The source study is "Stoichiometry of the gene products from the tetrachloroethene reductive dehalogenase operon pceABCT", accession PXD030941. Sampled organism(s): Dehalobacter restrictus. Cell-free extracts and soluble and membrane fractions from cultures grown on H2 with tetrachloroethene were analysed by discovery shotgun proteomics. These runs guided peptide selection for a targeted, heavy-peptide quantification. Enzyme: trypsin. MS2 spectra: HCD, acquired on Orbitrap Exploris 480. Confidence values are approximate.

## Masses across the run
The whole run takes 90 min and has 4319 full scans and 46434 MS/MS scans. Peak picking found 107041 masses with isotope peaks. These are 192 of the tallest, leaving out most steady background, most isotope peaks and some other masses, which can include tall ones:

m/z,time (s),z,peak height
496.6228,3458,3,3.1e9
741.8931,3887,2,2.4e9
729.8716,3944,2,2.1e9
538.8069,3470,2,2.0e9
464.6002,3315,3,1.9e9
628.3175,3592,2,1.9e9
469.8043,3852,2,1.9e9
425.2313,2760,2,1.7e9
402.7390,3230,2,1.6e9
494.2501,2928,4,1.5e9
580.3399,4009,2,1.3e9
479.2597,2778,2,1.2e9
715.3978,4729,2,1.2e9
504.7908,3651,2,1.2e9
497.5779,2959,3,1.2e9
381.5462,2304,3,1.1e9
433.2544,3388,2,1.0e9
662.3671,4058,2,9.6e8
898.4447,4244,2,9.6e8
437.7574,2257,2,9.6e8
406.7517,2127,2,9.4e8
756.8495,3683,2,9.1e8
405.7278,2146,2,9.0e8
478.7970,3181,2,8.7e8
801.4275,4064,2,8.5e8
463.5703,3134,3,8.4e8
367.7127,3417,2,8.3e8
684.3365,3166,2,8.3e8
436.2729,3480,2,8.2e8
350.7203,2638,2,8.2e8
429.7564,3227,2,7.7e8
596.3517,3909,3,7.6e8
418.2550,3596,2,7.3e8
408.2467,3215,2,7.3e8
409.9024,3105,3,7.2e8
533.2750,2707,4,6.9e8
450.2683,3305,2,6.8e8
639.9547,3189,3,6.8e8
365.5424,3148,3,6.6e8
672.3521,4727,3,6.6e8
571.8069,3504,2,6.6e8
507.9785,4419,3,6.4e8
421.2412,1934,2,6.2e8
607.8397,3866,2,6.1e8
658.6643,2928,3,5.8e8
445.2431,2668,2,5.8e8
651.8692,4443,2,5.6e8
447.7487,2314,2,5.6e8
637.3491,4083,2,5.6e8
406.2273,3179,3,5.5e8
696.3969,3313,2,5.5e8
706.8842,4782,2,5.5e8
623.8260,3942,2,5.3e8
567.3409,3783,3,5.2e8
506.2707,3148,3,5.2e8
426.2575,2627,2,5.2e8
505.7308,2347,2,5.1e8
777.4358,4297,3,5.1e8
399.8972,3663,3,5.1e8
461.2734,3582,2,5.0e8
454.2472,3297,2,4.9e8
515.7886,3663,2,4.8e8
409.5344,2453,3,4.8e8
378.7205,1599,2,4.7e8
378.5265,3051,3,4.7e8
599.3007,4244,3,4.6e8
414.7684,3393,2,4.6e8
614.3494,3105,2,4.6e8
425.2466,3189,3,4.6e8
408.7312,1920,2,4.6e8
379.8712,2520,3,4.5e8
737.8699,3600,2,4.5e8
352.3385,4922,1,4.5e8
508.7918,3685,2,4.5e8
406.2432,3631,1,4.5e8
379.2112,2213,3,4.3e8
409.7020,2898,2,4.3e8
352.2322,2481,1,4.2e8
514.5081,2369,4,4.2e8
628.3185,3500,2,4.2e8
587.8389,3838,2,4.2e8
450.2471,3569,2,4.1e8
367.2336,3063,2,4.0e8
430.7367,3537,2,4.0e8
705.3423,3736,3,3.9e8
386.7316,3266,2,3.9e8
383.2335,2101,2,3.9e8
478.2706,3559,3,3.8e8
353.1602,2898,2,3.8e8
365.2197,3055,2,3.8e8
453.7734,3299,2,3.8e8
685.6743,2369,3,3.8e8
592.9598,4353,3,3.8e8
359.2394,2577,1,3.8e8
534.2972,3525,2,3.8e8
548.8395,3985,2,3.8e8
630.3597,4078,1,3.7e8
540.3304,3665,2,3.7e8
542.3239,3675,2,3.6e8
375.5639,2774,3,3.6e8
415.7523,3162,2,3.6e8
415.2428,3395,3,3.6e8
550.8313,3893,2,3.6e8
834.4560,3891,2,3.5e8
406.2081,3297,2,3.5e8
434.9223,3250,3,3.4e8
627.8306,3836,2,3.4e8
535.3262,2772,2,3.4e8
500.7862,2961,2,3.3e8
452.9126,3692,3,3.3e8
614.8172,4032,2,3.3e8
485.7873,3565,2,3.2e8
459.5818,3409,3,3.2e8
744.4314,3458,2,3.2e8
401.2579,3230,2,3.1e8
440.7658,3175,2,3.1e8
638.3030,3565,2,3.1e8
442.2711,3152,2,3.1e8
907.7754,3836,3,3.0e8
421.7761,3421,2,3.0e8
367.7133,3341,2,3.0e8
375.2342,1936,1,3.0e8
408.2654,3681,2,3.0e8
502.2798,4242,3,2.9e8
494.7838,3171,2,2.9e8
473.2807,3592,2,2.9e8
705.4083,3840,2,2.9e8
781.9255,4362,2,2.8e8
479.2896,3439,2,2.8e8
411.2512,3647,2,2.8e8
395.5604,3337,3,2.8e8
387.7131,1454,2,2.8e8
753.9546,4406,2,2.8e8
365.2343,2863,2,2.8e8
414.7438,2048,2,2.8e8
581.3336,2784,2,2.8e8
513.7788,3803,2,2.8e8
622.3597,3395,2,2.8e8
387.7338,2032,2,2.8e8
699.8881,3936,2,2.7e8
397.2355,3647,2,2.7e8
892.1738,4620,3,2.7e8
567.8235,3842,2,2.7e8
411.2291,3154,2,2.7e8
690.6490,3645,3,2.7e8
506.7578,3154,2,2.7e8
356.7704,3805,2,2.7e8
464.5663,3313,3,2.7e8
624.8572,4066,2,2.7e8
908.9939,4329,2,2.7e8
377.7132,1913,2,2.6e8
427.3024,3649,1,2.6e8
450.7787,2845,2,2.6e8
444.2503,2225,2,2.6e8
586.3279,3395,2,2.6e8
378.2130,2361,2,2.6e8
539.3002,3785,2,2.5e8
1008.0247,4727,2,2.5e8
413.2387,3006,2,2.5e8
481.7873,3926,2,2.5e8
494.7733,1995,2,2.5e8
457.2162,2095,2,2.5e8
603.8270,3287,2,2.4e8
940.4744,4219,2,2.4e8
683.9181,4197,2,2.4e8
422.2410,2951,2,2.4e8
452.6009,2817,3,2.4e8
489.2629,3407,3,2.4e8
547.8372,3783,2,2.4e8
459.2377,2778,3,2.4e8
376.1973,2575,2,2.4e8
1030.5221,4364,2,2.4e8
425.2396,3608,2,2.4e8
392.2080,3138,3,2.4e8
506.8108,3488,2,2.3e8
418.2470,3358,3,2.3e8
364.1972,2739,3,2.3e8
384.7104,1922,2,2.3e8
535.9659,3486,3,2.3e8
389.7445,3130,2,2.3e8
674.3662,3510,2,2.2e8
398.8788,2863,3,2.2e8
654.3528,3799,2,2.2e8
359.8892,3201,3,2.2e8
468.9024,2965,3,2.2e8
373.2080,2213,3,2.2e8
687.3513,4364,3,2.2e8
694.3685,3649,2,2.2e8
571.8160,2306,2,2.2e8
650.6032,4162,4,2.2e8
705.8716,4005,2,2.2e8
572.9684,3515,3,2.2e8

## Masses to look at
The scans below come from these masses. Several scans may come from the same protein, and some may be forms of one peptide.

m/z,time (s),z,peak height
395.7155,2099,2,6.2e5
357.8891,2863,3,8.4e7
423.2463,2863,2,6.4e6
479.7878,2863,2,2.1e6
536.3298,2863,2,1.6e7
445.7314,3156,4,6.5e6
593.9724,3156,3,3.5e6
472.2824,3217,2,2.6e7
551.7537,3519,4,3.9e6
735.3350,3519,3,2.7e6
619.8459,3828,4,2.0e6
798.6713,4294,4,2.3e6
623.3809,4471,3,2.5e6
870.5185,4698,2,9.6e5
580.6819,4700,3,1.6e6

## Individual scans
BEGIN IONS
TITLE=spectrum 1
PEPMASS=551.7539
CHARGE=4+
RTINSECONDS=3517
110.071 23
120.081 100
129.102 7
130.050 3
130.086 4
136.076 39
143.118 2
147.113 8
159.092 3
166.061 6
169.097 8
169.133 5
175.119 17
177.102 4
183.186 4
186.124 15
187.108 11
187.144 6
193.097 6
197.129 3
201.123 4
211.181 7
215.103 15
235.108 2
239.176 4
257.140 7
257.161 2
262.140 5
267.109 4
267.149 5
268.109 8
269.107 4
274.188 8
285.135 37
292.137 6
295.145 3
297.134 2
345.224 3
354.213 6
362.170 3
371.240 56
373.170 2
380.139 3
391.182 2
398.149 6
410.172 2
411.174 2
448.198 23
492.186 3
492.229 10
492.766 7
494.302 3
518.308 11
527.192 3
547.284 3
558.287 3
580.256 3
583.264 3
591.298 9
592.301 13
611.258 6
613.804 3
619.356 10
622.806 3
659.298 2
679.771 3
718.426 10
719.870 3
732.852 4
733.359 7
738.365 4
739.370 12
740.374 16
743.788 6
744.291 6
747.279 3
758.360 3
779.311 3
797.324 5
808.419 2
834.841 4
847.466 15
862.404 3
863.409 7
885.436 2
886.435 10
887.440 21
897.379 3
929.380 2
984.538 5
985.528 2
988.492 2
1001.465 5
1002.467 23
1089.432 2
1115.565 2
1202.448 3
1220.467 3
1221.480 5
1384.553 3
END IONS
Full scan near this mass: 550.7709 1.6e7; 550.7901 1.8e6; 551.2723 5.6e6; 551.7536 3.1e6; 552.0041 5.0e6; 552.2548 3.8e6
Explained peaks:
mz,ion
110.071,immonium H
120.081,immonium F
136.076,immonium Y
169.133,internal-PV-CO
175.119,y1
186.124,y3++
197.129,internal-PV
201.123,internal-VT
257.140,a2
257.161,y2-NH3
267.109,internal-HE
269.107,internal-MH
274.188,y2
285.135,b2
354.213,y3-NH3
371.240,y3
380.139,internal-EMH-H2O
398.149,internal-EMH
448.198,b3
492.766,y8++
518.308,y4
527.192,internal-EMHE
558.287,y9++
583.264,a4
611.258,b4
613.804,y10-H2O++
619.356,y5
622.806,y10++
718.426,y6
732.852,y12++
733.359,y12++ iso1
743.788,b11++
744.291,b11++ iso1
779.311,b6-H2O
797.324,b6
834.841,b13-H2O++
847.466,y7
1089.432,b8
1115.565,y9
1220.467,b9
Best candidate: FHYYEGYEMHEVTFPVR (prob. 0.99)
Protein: Purine nucleoside phosphorylase (GQ588_07020, A0A857DGG7)
Further peaks fit a co-eluting peptide: VDFFVTEDK (2+), giving y1 147.113, b2 215.103, y2 262.140, b3 362.170, y3 391.182, y4 492.229, y5 591.298, y6 738.365, y7 885.436

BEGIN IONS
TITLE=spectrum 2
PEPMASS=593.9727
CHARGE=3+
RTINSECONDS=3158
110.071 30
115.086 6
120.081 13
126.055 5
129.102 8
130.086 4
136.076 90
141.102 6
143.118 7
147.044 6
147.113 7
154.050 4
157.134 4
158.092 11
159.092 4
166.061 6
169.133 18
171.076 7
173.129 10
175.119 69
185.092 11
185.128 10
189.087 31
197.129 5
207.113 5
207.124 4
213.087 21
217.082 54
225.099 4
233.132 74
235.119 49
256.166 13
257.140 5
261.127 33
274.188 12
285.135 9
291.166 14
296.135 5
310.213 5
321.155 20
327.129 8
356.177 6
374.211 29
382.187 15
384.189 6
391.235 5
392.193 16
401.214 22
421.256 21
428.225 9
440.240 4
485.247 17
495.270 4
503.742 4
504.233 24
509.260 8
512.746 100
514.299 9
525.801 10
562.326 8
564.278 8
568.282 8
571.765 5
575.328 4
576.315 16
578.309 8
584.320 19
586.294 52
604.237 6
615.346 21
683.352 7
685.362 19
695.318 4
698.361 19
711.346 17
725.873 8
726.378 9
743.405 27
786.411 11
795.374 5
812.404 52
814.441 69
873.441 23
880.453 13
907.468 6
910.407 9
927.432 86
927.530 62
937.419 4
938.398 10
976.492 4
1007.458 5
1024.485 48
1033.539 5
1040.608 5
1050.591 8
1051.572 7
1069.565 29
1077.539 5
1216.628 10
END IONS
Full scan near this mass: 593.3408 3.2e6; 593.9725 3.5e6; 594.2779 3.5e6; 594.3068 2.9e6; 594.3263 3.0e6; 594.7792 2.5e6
Explained peaks:
mz,ion
110.071,immonium H
120.081,immonium F
129.102,y1-H2O
130.086,y1-NH3
147.113,y1
189.087,a2
217.082,b2
285.135,y6-NH3++
291.166,y3
296.135,internal-TGH
356.177,b6++
382.187,internal-PHF
428.225,y4
485.247,y5
495.270,internal-IPHF
564.278,b5
568.282,y6-H2O
578.309,internal-PHFPV
586.294,y6
683.352,a6
685.362,y7
711.346,b6
725.873,y14++
726.378,y14++ iso1
786.411,y8
873.441,y9
907.468,b8
976.492,b9-H2O
1069.565,y11
1077.539,b10-H2O
1216.628,y12
Best candidate: SEIPHFPVSTVTGHSGK (prob. 0.99)
Protein: Purine nucleoside phosphorylase (GQ588_07020, A0A857DGG7)

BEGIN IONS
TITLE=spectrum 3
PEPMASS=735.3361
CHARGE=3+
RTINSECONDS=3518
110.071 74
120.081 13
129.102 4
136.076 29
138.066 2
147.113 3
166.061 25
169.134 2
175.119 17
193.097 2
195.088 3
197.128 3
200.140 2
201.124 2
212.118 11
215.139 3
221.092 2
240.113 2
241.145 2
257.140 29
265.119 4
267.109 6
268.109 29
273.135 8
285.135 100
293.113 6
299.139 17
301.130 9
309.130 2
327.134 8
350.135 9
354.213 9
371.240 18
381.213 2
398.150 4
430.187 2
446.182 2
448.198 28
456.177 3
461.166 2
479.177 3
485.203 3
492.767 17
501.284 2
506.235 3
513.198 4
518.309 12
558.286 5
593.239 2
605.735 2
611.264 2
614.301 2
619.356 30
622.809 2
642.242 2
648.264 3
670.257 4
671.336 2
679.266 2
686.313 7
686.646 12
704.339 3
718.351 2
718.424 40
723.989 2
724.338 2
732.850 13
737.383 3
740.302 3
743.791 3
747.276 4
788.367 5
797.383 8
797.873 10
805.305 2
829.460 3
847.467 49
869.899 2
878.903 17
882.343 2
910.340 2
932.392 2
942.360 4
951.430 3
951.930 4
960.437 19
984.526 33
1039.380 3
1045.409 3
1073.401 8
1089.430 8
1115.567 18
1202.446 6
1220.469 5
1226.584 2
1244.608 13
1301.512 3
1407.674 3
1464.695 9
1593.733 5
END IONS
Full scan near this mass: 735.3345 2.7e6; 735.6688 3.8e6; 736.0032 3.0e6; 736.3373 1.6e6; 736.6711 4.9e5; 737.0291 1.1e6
Same neutral mass as scan 1, in a different charge state and at about the same time. Shared peaks include scan 1's y5, y6, y7, y8++, y9, y9++, y10++ and y12++.
Explained peaks:
mz,ion
110.071,immonium H
120.081,immonium F
136.076,immonium Y
169.134,internal-PV-CO
175.119,y1
193.097,internal-GY-CO
197.128,internal-PV
201.124,internal-VT
221.092,internal-GY
257.140,a2
265.119,internal-YE-CO
267.109,internal-HE
273.135,internal-HY-CO
285.135,b2
293.113,internal-YE
299.139,internal-YY-CO
301.130,internal-HY
327.134,internal-YY
350.135,internal-YEG
354.213,y3-NH3
371.240,y3
398.150,internal-EMH
430.187,b3-H2O
448.198,b3
456.177,internal-YYE
479.177,internal-EGYE
492.767,y8++
501.284,y4-NH3
513.198,internal-YYEG
518.309,y4
558.286,y9++
593.239,internal-HYYE
611.264,b4
614.301,y10-NH3++
619.356,y5
622.809,y10++
670.257,b10-H2O++
679.266,b10++
686.313,y16+++
686.646,y16+++ iso1
704.339,y11++
718.424,y6
724.338,y12-NH3++
732.850,y12++
740.302,b5
743.791,b11++
788.367,y13-H2O++
829.460,y7-H2O
847.467,y7
869.899,y14-H2O++
878.903,y14++
951.430,y15-H2O++
951.930,y15-NH3++
960.437,y15++
984.526,y8
1089.430,b8
1115.567,y9
1220.469,b9
1244.608,y10
1407.674,y11
1464.695,y12
1593.733,y13
Best candidate: FHYYEGYEMHEVTFPVR (prob. 0.99)
Protein: Purine nucleoside phosphorylase (GQ588_07020, A0A857DGG7)

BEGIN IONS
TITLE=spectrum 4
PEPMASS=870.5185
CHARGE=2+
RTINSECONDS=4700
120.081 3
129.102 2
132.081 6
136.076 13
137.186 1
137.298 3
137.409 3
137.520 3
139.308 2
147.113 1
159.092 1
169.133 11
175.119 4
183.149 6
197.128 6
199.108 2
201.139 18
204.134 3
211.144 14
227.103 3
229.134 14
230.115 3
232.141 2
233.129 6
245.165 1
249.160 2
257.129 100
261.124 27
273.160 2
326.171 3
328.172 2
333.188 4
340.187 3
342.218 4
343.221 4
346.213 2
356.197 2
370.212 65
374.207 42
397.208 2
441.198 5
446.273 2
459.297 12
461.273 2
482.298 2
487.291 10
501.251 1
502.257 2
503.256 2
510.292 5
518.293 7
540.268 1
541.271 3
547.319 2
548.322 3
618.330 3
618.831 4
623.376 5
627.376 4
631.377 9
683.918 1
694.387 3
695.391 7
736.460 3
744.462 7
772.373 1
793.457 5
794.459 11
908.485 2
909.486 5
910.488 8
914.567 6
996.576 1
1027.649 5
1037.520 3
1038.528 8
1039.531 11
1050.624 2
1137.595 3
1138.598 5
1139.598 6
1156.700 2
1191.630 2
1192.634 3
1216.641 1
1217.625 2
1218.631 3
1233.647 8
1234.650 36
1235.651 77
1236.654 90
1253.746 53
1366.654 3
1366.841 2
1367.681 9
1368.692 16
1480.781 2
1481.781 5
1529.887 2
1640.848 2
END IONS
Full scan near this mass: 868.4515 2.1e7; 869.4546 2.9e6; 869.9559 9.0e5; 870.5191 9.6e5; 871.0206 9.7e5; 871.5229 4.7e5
Explained peaks:
mz,ion
129.102,y1-H2O
136.076,immonium Y
147.113,y1
183.149,a2
204.134,y2
211.144,b2
340.187,internal-IPE
346.213,a3
356.197,b3-H2O
374.207,b3
397.208,internal-PELG
459.297,a4
461.273,y5
487.291,b4
510.292,internal-PELGI
518.293,y6
623.376,internal-PELGII
627.376,y13++
631.377,y7
683.918,y14++
744.462,y8
914.567,y10
996.576,b9
1027.649,y11
1156.700,y12
1253.746,y13
1366.841,y14
1529.887,y15
Best candidate: IPYIPELGIILGSGLGK (prob. 0.99)
Protein: Purine nucleoside phosphorylase (GQ588_07020, A0A857DGG7)

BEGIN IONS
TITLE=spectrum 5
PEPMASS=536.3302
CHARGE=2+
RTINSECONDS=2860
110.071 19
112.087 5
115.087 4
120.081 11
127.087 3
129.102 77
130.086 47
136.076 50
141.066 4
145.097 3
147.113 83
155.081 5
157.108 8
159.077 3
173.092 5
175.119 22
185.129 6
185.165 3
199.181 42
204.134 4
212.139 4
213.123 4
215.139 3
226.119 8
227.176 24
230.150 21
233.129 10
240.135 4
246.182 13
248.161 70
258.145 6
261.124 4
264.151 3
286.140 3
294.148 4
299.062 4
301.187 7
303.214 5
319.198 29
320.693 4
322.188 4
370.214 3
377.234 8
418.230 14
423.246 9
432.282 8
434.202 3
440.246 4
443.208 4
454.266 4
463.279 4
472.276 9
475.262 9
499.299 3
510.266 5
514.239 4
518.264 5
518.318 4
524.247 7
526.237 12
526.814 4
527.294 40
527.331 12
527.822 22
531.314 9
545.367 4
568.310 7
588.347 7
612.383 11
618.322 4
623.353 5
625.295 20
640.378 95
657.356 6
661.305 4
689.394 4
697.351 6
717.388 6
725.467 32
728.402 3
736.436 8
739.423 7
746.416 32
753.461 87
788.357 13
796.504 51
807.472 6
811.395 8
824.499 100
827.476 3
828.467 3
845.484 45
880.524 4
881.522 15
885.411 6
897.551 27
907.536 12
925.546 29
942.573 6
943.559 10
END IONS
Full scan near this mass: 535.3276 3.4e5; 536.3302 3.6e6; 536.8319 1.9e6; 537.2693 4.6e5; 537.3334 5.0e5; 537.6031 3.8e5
Explained peaks:
mz,ion
112.087,immonium R-NH3
129.102,y1-H2O
130.086,y1-NH3
147.113,y1
199.181,a2
227.176,b2
240.135,internal-VGT-H2O
258.145,internal-VGT
286.140,internal-LGD
303.214,y2
423.246,y8++
463.279,b9++
475.262,y4
527.822,parent-NH3++
588.347,y5
689.394,y6
728.402,y7-H2O
746.416,y7
827.476,y8-H2O
845.484,y8
897.551,a9
907.536,b9-H2O
925.546,b9
Best candidate: LIVGTLGDRK (prob. 0.99)
Protein: Purine nucleoside phosphorylase (GQ588_07020, A0A857DGG7)

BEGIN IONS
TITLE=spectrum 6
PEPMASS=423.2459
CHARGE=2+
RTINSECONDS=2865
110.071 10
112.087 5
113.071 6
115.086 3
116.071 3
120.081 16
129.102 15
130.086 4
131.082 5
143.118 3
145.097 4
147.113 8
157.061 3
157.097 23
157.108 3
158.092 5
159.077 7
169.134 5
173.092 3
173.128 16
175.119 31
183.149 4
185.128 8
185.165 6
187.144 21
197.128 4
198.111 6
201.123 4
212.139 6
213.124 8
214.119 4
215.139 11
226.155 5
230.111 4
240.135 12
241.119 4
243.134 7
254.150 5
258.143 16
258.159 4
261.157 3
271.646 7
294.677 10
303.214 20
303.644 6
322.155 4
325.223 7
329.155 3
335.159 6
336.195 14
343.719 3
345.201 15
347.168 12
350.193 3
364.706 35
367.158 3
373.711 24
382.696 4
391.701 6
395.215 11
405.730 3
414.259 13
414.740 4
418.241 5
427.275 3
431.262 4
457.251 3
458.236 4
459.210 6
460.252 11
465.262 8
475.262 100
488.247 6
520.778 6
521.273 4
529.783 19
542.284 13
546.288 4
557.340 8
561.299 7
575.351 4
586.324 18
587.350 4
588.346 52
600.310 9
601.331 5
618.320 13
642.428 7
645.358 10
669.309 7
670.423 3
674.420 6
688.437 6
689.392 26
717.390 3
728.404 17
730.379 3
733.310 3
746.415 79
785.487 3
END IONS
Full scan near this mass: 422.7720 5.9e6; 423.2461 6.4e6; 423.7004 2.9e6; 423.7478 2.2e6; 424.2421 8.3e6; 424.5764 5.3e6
Against scan 5, this peptide measures about 226.17 Da lighter. The two peak together, so the shorter may have broken off the longer in the ion source. Shared peaks include that scan's y1, y2, y4, y5, y6 and y7. Shifted by that mass, divided by the ion's charge: that scan's b9++ to 350.193 (b7++ here).
Explained peaks:
mz,ion
112.087,immonium R-NH3
129.102,a2
130.086,y1-NH3
131.082,internal-GT-CO
147.113,y1
157.097,b2
159.077,internal-GT
187.144,internal-TL-CO
197.128,internal-TL-H2O
215.139,internal-TL
240.135,b3-H2O
258.143,b3
294.677,y5++
303.214,y2
329.155,internal-GDR
336.195,y6-H2O++
345.201,y6++
350.193,b7++
364.706,y7-H2O++
373.711,y7++
418.241,y3
457.251,y4-H2O
458.236,y4-NH3
475.262,y4
588.346,y5
689.392,y6
728.404,y7-H2O
746.415,y7
Best candidate: VGTLGDRK (prob. 0.99)
Protein: Purine nucleoside phosphorylase (GQ588_07020, A0A857DGG7)

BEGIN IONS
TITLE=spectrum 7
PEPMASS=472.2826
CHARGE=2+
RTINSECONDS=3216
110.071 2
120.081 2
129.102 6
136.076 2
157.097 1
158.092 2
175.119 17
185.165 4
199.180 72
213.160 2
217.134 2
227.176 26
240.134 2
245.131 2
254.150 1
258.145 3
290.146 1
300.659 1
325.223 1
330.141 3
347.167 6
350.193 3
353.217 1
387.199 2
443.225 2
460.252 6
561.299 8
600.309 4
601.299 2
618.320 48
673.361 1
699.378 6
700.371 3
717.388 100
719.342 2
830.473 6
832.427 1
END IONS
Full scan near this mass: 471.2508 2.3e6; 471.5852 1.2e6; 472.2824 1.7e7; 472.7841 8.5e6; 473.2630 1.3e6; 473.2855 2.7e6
Compared with scan 5, the neutral mass is about 128.10 Da lighter. The peaks in common include that scan's b2. Shifted by that mass: scan 5's y2 to 175.119 (y1 here), y4 to 347.167 (y3 here), y5 to 460.252 (y4 here), y6 to 561.299 (y5 here), y7 to 618.320 (y6 here).
Explained peaks:
mz,ion
129.102,internal-VG-CO
157.097,internal-VG
158.092,y1-NH3
175.119,y1
185.165,internal-IV-CO
199.180,a2
213.160,internal-IV
227.176,b2
240.134,internal-VGT-H2O
258.145,internal-VGT
290.146,y2
300.659,y6-H2O++
330.141,y3-NH3
347.167,y3
350.193,y7-H2O++
443.225,y4-NH3
460.252,y4
561.299,y5
600.309,y6-H2O
601.299,y6-NH3
618.320,y6
699.378,y7-H2O
717.388,y7
830.473,y8
Best candidate: LIVGTLGDR (prob. 0.99)
Protein: Purine nucleoside phosphorylase (GQ588_07020, A0A857DGG7)

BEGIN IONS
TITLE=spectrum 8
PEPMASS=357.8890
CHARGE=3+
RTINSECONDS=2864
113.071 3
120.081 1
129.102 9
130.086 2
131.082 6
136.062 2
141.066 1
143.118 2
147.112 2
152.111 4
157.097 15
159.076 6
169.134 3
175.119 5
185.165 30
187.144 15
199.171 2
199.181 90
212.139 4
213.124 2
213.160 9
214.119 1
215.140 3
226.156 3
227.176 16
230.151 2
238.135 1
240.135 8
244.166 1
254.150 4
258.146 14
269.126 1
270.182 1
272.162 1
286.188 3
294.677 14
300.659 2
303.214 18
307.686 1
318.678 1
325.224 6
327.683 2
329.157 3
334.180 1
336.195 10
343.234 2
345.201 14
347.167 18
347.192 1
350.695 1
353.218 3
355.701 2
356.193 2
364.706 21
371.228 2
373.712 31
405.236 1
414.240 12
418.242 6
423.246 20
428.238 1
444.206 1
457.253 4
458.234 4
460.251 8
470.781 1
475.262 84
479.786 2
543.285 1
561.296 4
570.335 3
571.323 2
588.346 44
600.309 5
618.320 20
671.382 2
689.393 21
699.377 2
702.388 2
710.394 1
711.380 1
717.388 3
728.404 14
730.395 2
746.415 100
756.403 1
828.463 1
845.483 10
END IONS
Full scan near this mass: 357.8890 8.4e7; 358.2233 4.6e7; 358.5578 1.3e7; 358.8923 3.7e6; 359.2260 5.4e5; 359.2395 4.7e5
Same neutral mass as scan 5, in a different charge state and at about the same time. Shared peaks include scan 5's y1, y2, y4, y5, y6, y7, y8 and y8++.
Explained peaks:
mz,ion
129.102,y1-H2O
130.086,y1-NH3
131.082,internal-GT-CO
141.066,internal-GT-H2O
147.112,y1
152.111,y2++
157.097,internal-VG
159.076,internal-GT
185.165,internal-IV-CO
187.144,internal-TL-CO
199.181,a2
213.160,internal-IV
215.140,internal-TL
227.176,b2
238.135,y4++
240.135,internal-VGT-H2O
254.150,internal-GTL-H2O
258.146,internal-VGT
270.182,internal-IVG
272.162,internal-GTL
286.188,y2-NH3
294.677,y5++
303.214,y2
329.157,internal-GDR
336.195,y6-H2O++
345.201,y6++
364.706,y7-H2O++
371.228,internal-IVGT
373.712,y7++
414.240,y8-H2O++
418.242,y3
423.246,y8++
457.253,y4-H2O
458.234,y4-NH3
470.781,y9-H2O++
475.262,y4
479.786,y9++
570.335,y5-H2O
571.323,y5-NH3
588.346,y5
671.382,y6-H2O
689.393,y6
728.404,y7-H2O
746.415,y7
828.463,y8-NH3
845.483,y8
Best candidate: LIVGTLGDRK (prob. 0.99)
Protein: Purine nucleoside phosphorylase (GQ588_07020, A0A857DGG7)

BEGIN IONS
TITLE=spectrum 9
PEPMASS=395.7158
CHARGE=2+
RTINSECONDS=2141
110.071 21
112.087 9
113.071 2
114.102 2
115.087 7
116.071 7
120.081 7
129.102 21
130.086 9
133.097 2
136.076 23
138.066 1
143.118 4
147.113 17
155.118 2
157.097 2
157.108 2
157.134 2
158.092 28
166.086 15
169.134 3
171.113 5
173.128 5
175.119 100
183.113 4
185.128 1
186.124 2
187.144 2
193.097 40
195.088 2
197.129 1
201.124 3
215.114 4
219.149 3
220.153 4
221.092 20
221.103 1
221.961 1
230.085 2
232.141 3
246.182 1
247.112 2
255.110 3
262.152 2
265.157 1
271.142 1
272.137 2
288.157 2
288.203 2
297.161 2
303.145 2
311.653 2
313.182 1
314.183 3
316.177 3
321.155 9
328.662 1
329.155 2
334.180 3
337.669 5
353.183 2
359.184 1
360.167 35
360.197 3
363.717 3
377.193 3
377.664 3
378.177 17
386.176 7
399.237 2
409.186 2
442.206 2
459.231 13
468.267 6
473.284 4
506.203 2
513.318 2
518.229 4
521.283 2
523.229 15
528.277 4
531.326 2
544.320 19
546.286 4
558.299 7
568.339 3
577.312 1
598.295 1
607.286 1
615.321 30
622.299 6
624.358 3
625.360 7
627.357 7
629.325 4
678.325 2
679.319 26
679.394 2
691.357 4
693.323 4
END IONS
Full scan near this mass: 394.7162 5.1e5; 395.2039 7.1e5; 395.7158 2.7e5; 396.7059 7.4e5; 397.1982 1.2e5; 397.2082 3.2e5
Explained peaks:
mz,ion
112.087,immonium R-NH3
157.108,y1-H2O
158.092,y1-NH3
175.119,y1
183.113,b2-CH4SO
215.114,y2-NH3
232.141,y2
247.112,b2
337.669,y6-NH3++
360.197,y3
363.717,parent-CH4SO++
473.284,y4
544.320,y5
627.357,y6-CH4SO
691.357,y6
Best candidate: VM(+15.99)ALQGR (prob. 0.99)
Protein: Purine nucleoside phosphorylase (GQ588_07020, A0A857DGG7)
Further peaks fit a co-eluting peptide: LGVNM(+15.99)SR (2+), giving b2 171.113, y2 262.152, y3 409.186, y4 523.229, y5 622.299, y6 679.319

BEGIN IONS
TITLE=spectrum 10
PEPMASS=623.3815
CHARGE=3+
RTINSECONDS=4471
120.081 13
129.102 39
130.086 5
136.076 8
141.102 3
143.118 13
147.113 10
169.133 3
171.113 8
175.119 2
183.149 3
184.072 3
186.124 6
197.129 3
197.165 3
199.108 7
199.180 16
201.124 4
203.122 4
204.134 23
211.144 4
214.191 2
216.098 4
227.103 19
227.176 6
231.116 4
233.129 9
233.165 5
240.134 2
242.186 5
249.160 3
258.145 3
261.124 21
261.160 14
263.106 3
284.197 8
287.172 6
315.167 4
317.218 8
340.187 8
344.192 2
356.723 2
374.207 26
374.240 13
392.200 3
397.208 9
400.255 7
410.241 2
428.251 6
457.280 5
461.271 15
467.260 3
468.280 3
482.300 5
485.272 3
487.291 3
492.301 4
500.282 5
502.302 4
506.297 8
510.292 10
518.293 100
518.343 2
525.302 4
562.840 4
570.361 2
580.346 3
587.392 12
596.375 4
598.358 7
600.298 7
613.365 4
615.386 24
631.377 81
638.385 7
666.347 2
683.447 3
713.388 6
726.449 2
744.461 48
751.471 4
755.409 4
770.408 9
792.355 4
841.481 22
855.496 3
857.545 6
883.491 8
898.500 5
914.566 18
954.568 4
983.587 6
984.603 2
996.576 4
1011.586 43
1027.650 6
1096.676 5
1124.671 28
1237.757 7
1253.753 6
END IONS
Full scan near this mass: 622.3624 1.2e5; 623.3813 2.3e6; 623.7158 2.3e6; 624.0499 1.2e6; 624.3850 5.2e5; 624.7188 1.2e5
Relative to scan 4, this peptide measures about 128.10 Da heavier. The peaks in common include that scan's y2, y5, y6, y7, y8, y10, y11 and y13. Shifted by that mass: that scan's b3 to 502.302 (b4 here), b4 to 615.386 (b5 here), b9 to 1124.671 (b10 here).
Explained peaks:
mz,ion
129.102,y1-H2O
130.086,y1-NH3
136.076,immonium Y
143.118,internal-LG-CO
147.113,y1
171.113,internal-LG
183.149,internal-IP-CO
186.124,y2-H2O
199.108,internal-PE-CO
199.180,internal-II-CO
204.134,y2
211.144,internal-IP
214.191,a2
227.103,internal-PE
227.176,internal-II
233.129,internal-PY-CO
240.134,internal-LGS-H2O
242.186,b2
258.145,internal-LGS
261.124,internal-PY
284.197,internal-LGI
315.167,internal-LGSG
317.218,y3
340.187,internal-IPE
356.723,b6++
374.207,internal-IPY
374.240,y4
397.208,internal-PELG
461.271,y5
485.272,b4-NH3
487.291,internal-IPYI
500.282,y6-H2O
502.302,b4
506.297,b9++
510.292,internal-PELGI
518.293,y6
562.840,b10++
587.392,a5
598.358,b5-NH3
600.298,internal-PYIPE
613.365,y7-H2O
615.386,b5
631.377,y7
713.388,internal-PYIPEL
726.449,y8-H2O
744.461,y8
841.481,b7
857.545,y9
914.566,y10
954.568,b8
983.587,a9
1011.586,b9
1027.650,y11
1096.676,a10
1124.671,b10
1237.757,b11
1253.753,y13
Best candidate: KIPYIPELGIILGSGLGK (prob. 0.99)
Protein: Purine nucleoside phosphorylase (GQ588_07020, A0A857DGG7)

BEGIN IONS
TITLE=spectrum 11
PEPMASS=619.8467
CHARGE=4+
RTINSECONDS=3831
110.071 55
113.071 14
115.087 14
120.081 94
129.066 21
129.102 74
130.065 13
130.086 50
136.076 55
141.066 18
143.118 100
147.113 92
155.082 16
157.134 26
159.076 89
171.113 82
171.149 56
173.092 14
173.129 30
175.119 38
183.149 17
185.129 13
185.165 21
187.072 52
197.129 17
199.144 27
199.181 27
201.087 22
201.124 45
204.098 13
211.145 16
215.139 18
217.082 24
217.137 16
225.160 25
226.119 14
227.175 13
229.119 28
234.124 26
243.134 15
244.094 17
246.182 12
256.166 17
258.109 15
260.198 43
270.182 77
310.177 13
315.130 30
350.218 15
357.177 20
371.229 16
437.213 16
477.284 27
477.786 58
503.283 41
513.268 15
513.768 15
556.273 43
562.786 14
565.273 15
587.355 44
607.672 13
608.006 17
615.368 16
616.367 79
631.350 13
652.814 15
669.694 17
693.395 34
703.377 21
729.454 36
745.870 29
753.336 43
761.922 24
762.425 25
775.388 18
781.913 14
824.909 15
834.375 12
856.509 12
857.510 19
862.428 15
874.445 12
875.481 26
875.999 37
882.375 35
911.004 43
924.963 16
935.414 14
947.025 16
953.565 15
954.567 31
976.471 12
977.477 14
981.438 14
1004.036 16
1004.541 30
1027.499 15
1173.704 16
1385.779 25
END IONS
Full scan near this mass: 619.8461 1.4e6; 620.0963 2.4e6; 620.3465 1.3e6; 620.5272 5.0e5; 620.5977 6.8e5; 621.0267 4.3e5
Explained peaks:
mz,ion
110.071,immonium H
129.102,y1-H2O
130.086,y1-NH3
136.076,immonium Y
143.118,a2
147.113,y1
171.113,b2
258.109,internal-N(+0.98)AA
260.198,y2
270.182,b3
315.130,internal-N(+0.98)AAG
587.355,y10++
607.672,y17+++
608.006,y17+++ iso1
631.350,y18+++
669.694,y19+++
693.395,y12++
703.377,y20+++
761.922,y13++
762.425,y13++ iso1
875.481,y16++
911.004,y17++
1004.036,y19++
1004.541,y19++ iso1
1173.704,y10
1385.779,y12
Best candidate: GLVVTN(+0.98)AAGGIHPDYRPGDLIVIK (prob. 0.80) or GLVVTNAAGGIHPDYRPGDLIVIK with an M+1 precursor (prob. 0.10)
Either deamidation, or the instrument picked a heavier isotope.
Protein: Purine nucleoside phosphorylase (GQ588_07020, A0A857DGG7)

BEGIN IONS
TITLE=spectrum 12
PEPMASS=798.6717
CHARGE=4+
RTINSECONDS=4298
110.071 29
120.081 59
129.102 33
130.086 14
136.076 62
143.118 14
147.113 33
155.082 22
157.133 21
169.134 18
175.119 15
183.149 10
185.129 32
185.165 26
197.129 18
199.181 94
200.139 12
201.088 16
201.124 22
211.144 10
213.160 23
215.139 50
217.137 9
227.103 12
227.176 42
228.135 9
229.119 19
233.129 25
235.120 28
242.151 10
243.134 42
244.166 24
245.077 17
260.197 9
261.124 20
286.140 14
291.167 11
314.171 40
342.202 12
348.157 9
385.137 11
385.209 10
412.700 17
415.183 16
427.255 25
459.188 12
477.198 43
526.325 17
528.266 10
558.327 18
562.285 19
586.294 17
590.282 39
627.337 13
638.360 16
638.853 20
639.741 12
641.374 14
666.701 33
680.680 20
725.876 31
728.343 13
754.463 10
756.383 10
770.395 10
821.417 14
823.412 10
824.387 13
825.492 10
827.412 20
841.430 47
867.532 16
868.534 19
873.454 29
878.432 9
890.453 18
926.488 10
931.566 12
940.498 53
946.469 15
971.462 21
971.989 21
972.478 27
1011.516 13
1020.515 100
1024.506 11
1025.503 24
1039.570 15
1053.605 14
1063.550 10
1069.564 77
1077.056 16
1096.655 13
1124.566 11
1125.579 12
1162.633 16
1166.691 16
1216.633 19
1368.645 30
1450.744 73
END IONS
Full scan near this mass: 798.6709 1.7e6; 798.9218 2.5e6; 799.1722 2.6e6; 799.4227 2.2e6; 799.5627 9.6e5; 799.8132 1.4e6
Compared with scan 2, the neutral mass is about 1411.76 Da heavier. The peaks in common include that scan's y1, y3, y6, y11, y12 and y14++.
Explained peaks:
mz,ion
110.071,immonium H
120.081,immonium F
129.102,y1-H2O
130.086,y1-NH3
136.076,immonium Y
147.113,y1
157.133,a2
169.134,internal-PV-CO
183.149,internal-IP-CO
185.129,b2
185.165,internal-LV-CO
197.129,internal-PV
201.088,internal-AE
201.124,internal-TV
211.144,internal-IP
213.160,internal-LV
215.139,internal-EL-CO
229.119,internal-VE
233.129,internal-PY-CO
235.120,internal-PH
243.134,internal-EL
245.077,internal-ED
261.124,internal-PY
286.140,internal-DAV
291.167,y3
314.171,b3
342.202,internal-ELV
348.157,internal-PYS
385.209,internal-DAVV
415.183,internal-VEDA
427.255,b4
477.198,internal-PYSE
526.325,b5
586.294,y6
590.282,internal-PYSEI
680.680,y19+++
725.876,y14++
770.395,b7
841.430,b8
890.453,y17++
940.498,b9
971.989,y18++
1011.516,y19-H2O++
1020.515,y19++
1039.570,b10
1069.564,y11
1077.056,y20++
1216.633,y12
1450.744,y14
Best candidate: LAELVEDAVVIPYSEIPHFPVSTVTGHSGK (prob. 0.99)
Protein: Purine nucleoside phosphorylase (GQ588_07020, A0A857DGG7)

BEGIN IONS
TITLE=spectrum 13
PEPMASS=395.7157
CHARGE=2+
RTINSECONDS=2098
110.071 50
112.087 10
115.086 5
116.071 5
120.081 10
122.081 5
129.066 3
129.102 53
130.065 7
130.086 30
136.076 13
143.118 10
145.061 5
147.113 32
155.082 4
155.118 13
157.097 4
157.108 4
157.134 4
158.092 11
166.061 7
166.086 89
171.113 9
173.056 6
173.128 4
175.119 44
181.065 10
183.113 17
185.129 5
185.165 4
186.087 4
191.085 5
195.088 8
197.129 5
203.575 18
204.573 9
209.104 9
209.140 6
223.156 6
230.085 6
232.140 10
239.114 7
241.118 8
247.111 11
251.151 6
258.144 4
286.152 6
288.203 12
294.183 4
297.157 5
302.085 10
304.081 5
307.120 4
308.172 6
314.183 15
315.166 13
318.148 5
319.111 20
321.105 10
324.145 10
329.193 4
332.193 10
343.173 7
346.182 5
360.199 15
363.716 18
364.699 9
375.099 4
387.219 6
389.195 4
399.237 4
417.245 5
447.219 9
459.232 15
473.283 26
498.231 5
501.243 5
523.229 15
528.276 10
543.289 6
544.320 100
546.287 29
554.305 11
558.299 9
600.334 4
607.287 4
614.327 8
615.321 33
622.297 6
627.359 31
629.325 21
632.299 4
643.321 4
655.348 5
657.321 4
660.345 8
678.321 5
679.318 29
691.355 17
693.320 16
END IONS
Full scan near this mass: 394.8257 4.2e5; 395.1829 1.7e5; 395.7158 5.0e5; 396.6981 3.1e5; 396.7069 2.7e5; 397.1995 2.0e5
Same precursor as scan 9. The peaks in common include that scan's b2, y1, y2, y3, y4, y5 and y6.
Explained peaks:
mz,ion
112.087,immonium R-NH3
157.108,y1-H2O
158.092,y1-NH3
175.119,y1
183.113,b2-CH4SO
232.140,y2
247.111,b2
314.183,y6-CH4SO++
318.148,b3
343.173,y3-NH3
346.182,y6++
360.199,y3
363.716,parent-CH4SO++
473.283,y4
544.320,y5
627.359,y6-CH4SO
691.355,y6
Best candidate: VM(+15.99)ALQGR (prob. 0.99)
Protein: Purine nucleoside phosphorylase (GQ588_07020, A0A857DGG7)

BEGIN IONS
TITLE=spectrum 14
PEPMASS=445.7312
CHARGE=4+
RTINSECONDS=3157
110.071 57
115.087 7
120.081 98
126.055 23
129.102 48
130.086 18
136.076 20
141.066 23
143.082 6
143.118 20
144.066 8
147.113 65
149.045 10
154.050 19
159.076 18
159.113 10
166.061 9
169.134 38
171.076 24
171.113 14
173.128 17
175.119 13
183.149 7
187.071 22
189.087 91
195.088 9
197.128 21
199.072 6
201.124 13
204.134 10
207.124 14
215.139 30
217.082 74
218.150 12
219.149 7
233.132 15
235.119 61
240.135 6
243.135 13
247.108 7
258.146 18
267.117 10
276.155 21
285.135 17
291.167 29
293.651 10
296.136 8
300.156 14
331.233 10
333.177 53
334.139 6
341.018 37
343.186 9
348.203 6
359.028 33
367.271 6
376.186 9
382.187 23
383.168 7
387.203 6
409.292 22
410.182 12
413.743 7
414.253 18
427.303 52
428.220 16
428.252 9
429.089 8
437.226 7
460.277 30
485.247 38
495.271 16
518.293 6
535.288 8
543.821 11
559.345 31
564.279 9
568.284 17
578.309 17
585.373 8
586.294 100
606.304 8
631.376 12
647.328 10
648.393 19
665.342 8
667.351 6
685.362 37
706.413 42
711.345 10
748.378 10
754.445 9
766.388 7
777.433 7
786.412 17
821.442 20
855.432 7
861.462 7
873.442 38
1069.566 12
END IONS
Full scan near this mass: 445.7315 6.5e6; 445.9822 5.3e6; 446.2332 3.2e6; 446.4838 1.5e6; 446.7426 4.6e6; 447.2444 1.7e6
Same neutral mass as scan 2, at another charge and at about the same time. Shared peaks include that scan's y1, y3, y5, y6, y7, y8, y9 and y11.
Explained peaks:
mz,ion
110.071,immonium H
120.081,immonium F
129.102,y1-H2O
130.086,y1-NH3
147.113,y1
189.087,a2
199.072,b2-H2O
204.134,y2
217.082,b2
240.135,internal-VTG-H2O
258.146,internal-VTG
285.135,y6-NH3++
291.167,y3
293.651,y6++
296.136,internal-TGH
343.186,y7++
348.203,internal-IPH
382.187,internal-PHF
383.168,internal-TGHS
437.226,y9++
485.247,y5
495.271,internal-IPHF
535.288,y11++
564.279,b5
568.284,y6-H2O
578.309,internal-PHFPV
586.294,y6
665.342,internal-PHFPVS
667.351,y7-H2O
685.362,y7
711.345,b6
786.412,y8
855.432,y9-H2O
873.442,y9
1069.566,y11
Best candidate: SEIPHFPVSTVTGHSGK (prob. 0.99)
Protein: Purine nucleoside phosphorylase (GQ588_07020, A0A857DGG7)

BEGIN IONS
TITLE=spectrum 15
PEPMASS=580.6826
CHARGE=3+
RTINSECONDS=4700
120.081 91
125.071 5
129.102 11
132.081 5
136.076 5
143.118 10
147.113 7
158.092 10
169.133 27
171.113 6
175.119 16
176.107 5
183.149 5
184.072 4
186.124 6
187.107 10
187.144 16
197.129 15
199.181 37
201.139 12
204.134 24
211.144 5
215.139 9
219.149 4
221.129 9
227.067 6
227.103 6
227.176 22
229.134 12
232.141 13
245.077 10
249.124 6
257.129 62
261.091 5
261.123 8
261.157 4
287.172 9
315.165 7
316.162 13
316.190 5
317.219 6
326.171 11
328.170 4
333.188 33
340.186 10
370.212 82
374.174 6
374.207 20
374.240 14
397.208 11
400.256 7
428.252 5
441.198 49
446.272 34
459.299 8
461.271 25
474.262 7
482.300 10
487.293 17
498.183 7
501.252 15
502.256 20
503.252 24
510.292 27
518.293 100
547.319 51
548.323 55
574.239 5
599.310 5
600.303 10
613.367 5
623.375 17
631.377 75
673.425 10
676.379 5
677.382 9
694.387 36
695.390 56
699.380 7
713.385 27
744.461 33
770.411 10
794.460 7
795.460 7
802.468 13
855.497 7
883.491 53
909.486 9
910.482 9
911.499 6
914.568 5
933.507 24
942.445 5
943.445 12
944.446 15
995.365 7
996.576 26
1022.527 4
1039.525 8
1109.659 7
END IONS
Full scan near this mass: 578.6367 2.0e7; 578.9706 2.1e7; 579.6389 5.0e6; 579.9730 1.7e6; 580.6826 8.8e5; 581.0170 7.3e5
Same neutral mass as scan 4, in a different charge state and at about the same time. The peaks in common include that scan's b9, y1, y2, y5, y6, y7, y8 and y10.
Explained peaks:
mz,ion
129.102,y1-H2O
136.076,immonium Y
147.113,y1
183.149,a2
186.124,y2-H2O
187.107,y2-NH3
204.134,y2
211.144,b2
315.165,internal-LGSG
316.190,y7++
317.219,y3
340.186,internal-IPE
374.207,b3
374.240,y4
397.208,internal-PELG
459.299,a4
461.271,y5
487.293,b4
503.252,internal-YIPE
510.292,internal-PELGI
518.293,y6
600.303,internal-PYIPE
613.367,y7-H2O
623.375,internal-PELGII
631.377,y7
713.385,b6
744.461,y8
855.497,a8
883.491,b8
914.568,y10
996.576,b9
1109.659,b10
Best candidate: IPYIPELGIILGSGLGK (prob. 0.99)
Protein: Purine nucleoside phosphorylase (GQ588_07020, A0A857DGG7)

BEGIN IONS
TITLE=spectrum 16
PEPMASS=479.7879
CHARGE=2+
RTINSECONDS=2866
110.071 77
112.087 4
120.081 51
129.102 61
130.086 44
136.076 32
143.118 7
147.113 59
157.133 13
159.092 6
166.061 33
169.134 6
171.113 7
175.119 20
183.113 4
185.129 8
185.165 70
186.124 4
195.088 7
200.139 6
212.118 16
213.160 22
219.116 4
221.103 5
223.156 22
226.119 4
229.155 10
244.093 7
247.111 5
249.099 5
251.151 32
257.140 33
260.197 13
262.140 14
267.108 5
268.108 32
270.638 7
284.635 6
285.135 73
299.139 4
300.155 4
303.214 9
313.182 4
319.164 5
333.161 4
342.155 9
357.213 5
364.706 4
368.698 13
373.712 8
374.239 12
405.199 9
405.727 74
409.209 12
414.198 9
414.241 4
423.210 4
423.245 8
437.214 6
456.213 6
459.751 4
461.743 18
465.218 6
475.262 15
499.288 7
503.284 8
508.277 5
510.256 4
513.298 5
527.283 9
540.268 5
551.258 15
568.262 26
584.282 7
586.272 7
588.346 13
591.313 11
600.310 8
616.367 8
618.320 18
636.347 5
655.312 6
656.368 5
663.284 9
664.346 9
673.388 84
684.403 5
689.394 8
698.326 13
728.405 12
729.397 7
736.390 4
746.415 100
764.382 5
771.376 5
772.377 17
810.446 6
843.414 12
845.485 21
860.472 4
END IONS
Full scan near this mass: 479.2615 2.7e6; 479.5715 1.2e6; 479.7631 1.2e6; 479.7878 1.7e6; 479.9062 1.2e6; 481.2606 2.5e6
Compared with scan 8, the neutral mass is about 113.08 Da lighter. The two peak together, so the shorter may have broken off the longer in the ion source. Shared peaks include that scan's y2, y4, y5, y6, y7, y7++, y8 and y8++.
Explained peaks:
mz,ion
112.087,immonium R-NH3
129.102,y1-H2O
130.086,y1-NH3
147.113,y1
185.165,a2
213.160,b2
303.214,y2
364.706,y7-H2O++
373.712,y7++
414.241,y8-H2O++
423.245,y8++
475.262,y4
588.346,y5
689.394,y6
728.405,y7-H2O
746.415,y7
845.485,y8
Best candidate: IVGTLGDRK (prob. 0.99)
Protein: Purine nucleoside phosphorylase (GQ588_07020, A0A857DGG7)

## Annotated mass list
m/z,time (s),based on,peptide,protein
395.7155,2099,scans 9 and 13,VM(+15.99)ALQGR,Purine nucleoside phosphorylase (A0A857DGG7)
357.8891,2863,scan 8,LIVGTLGDRK,Purine nucleoside phosphorylase (A0A857DGG7)
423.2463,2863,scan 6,VGTLGDRK,Purine nucleoside phosphorylase (A0A857DGG7)
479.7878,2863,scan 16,IVGTLGDRK,Purine nucleoside phosphorylase (A0A857DGG7)
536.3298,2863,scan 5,LIVGTLGDRK,Purine nucleoside phosphorylase (A0A857DGG7)
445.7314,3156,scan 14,SEIPHFPVSTVTGHSGK,Purine nucleoside phosphorylase (A0A857DGG7)
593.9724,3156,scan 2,SEIPHFPVSTVTGHSGK,Purine nucleoside phosphorylase (A0A857DGG7)
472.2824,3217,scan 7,LIVGTLGDR,Purine nucleoside phosphorylase (A0A857DGG7)
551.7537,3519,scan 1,FHYYEGYEMHEVTFPVR,Purine nucleoside phosphorylase (A0A857DGG7)
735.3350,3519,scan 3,FHYYEGYEMHEVTFPVR,Purine nucleoside phosphorylase (A0A857DGG7)
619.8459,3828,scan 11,GLVVTN(+0.98)AAGGIHPDYRPGDLIVIK (uncertain),Purine nucleoside phosphorylase (A0A857DGG7)
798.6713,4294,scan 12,LAELVEDAVVIPYSEIPHFPVSTVTGHSGK,Purine nucleoside phosphorylase (A0A857DGG7)
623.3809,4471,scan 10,KIPYIPELGIILGSGLGK,Purine nucleoside phosphorylase (A0A857DGG7)
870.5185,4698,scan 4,IPYIPELGIILGSGLGK,Purine nucleoside phosphorylase (A0A857DGG7)
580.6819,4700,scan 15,IPYIPELGIILGSGLGK,Purine nucleoside phosphorylase (A0A857DGG7)

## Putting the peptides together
- Scans 1, 2, 3, 4, 5, 6, 7, 8, 9, 10, 11, 12, 13, 14, 15 and 16: 11 peptides of Purine nucleoside phosphorylase (GQ588_07020, A0A857DGG7). These scans cover residues 21-102 and 111-134 of its 277 residues.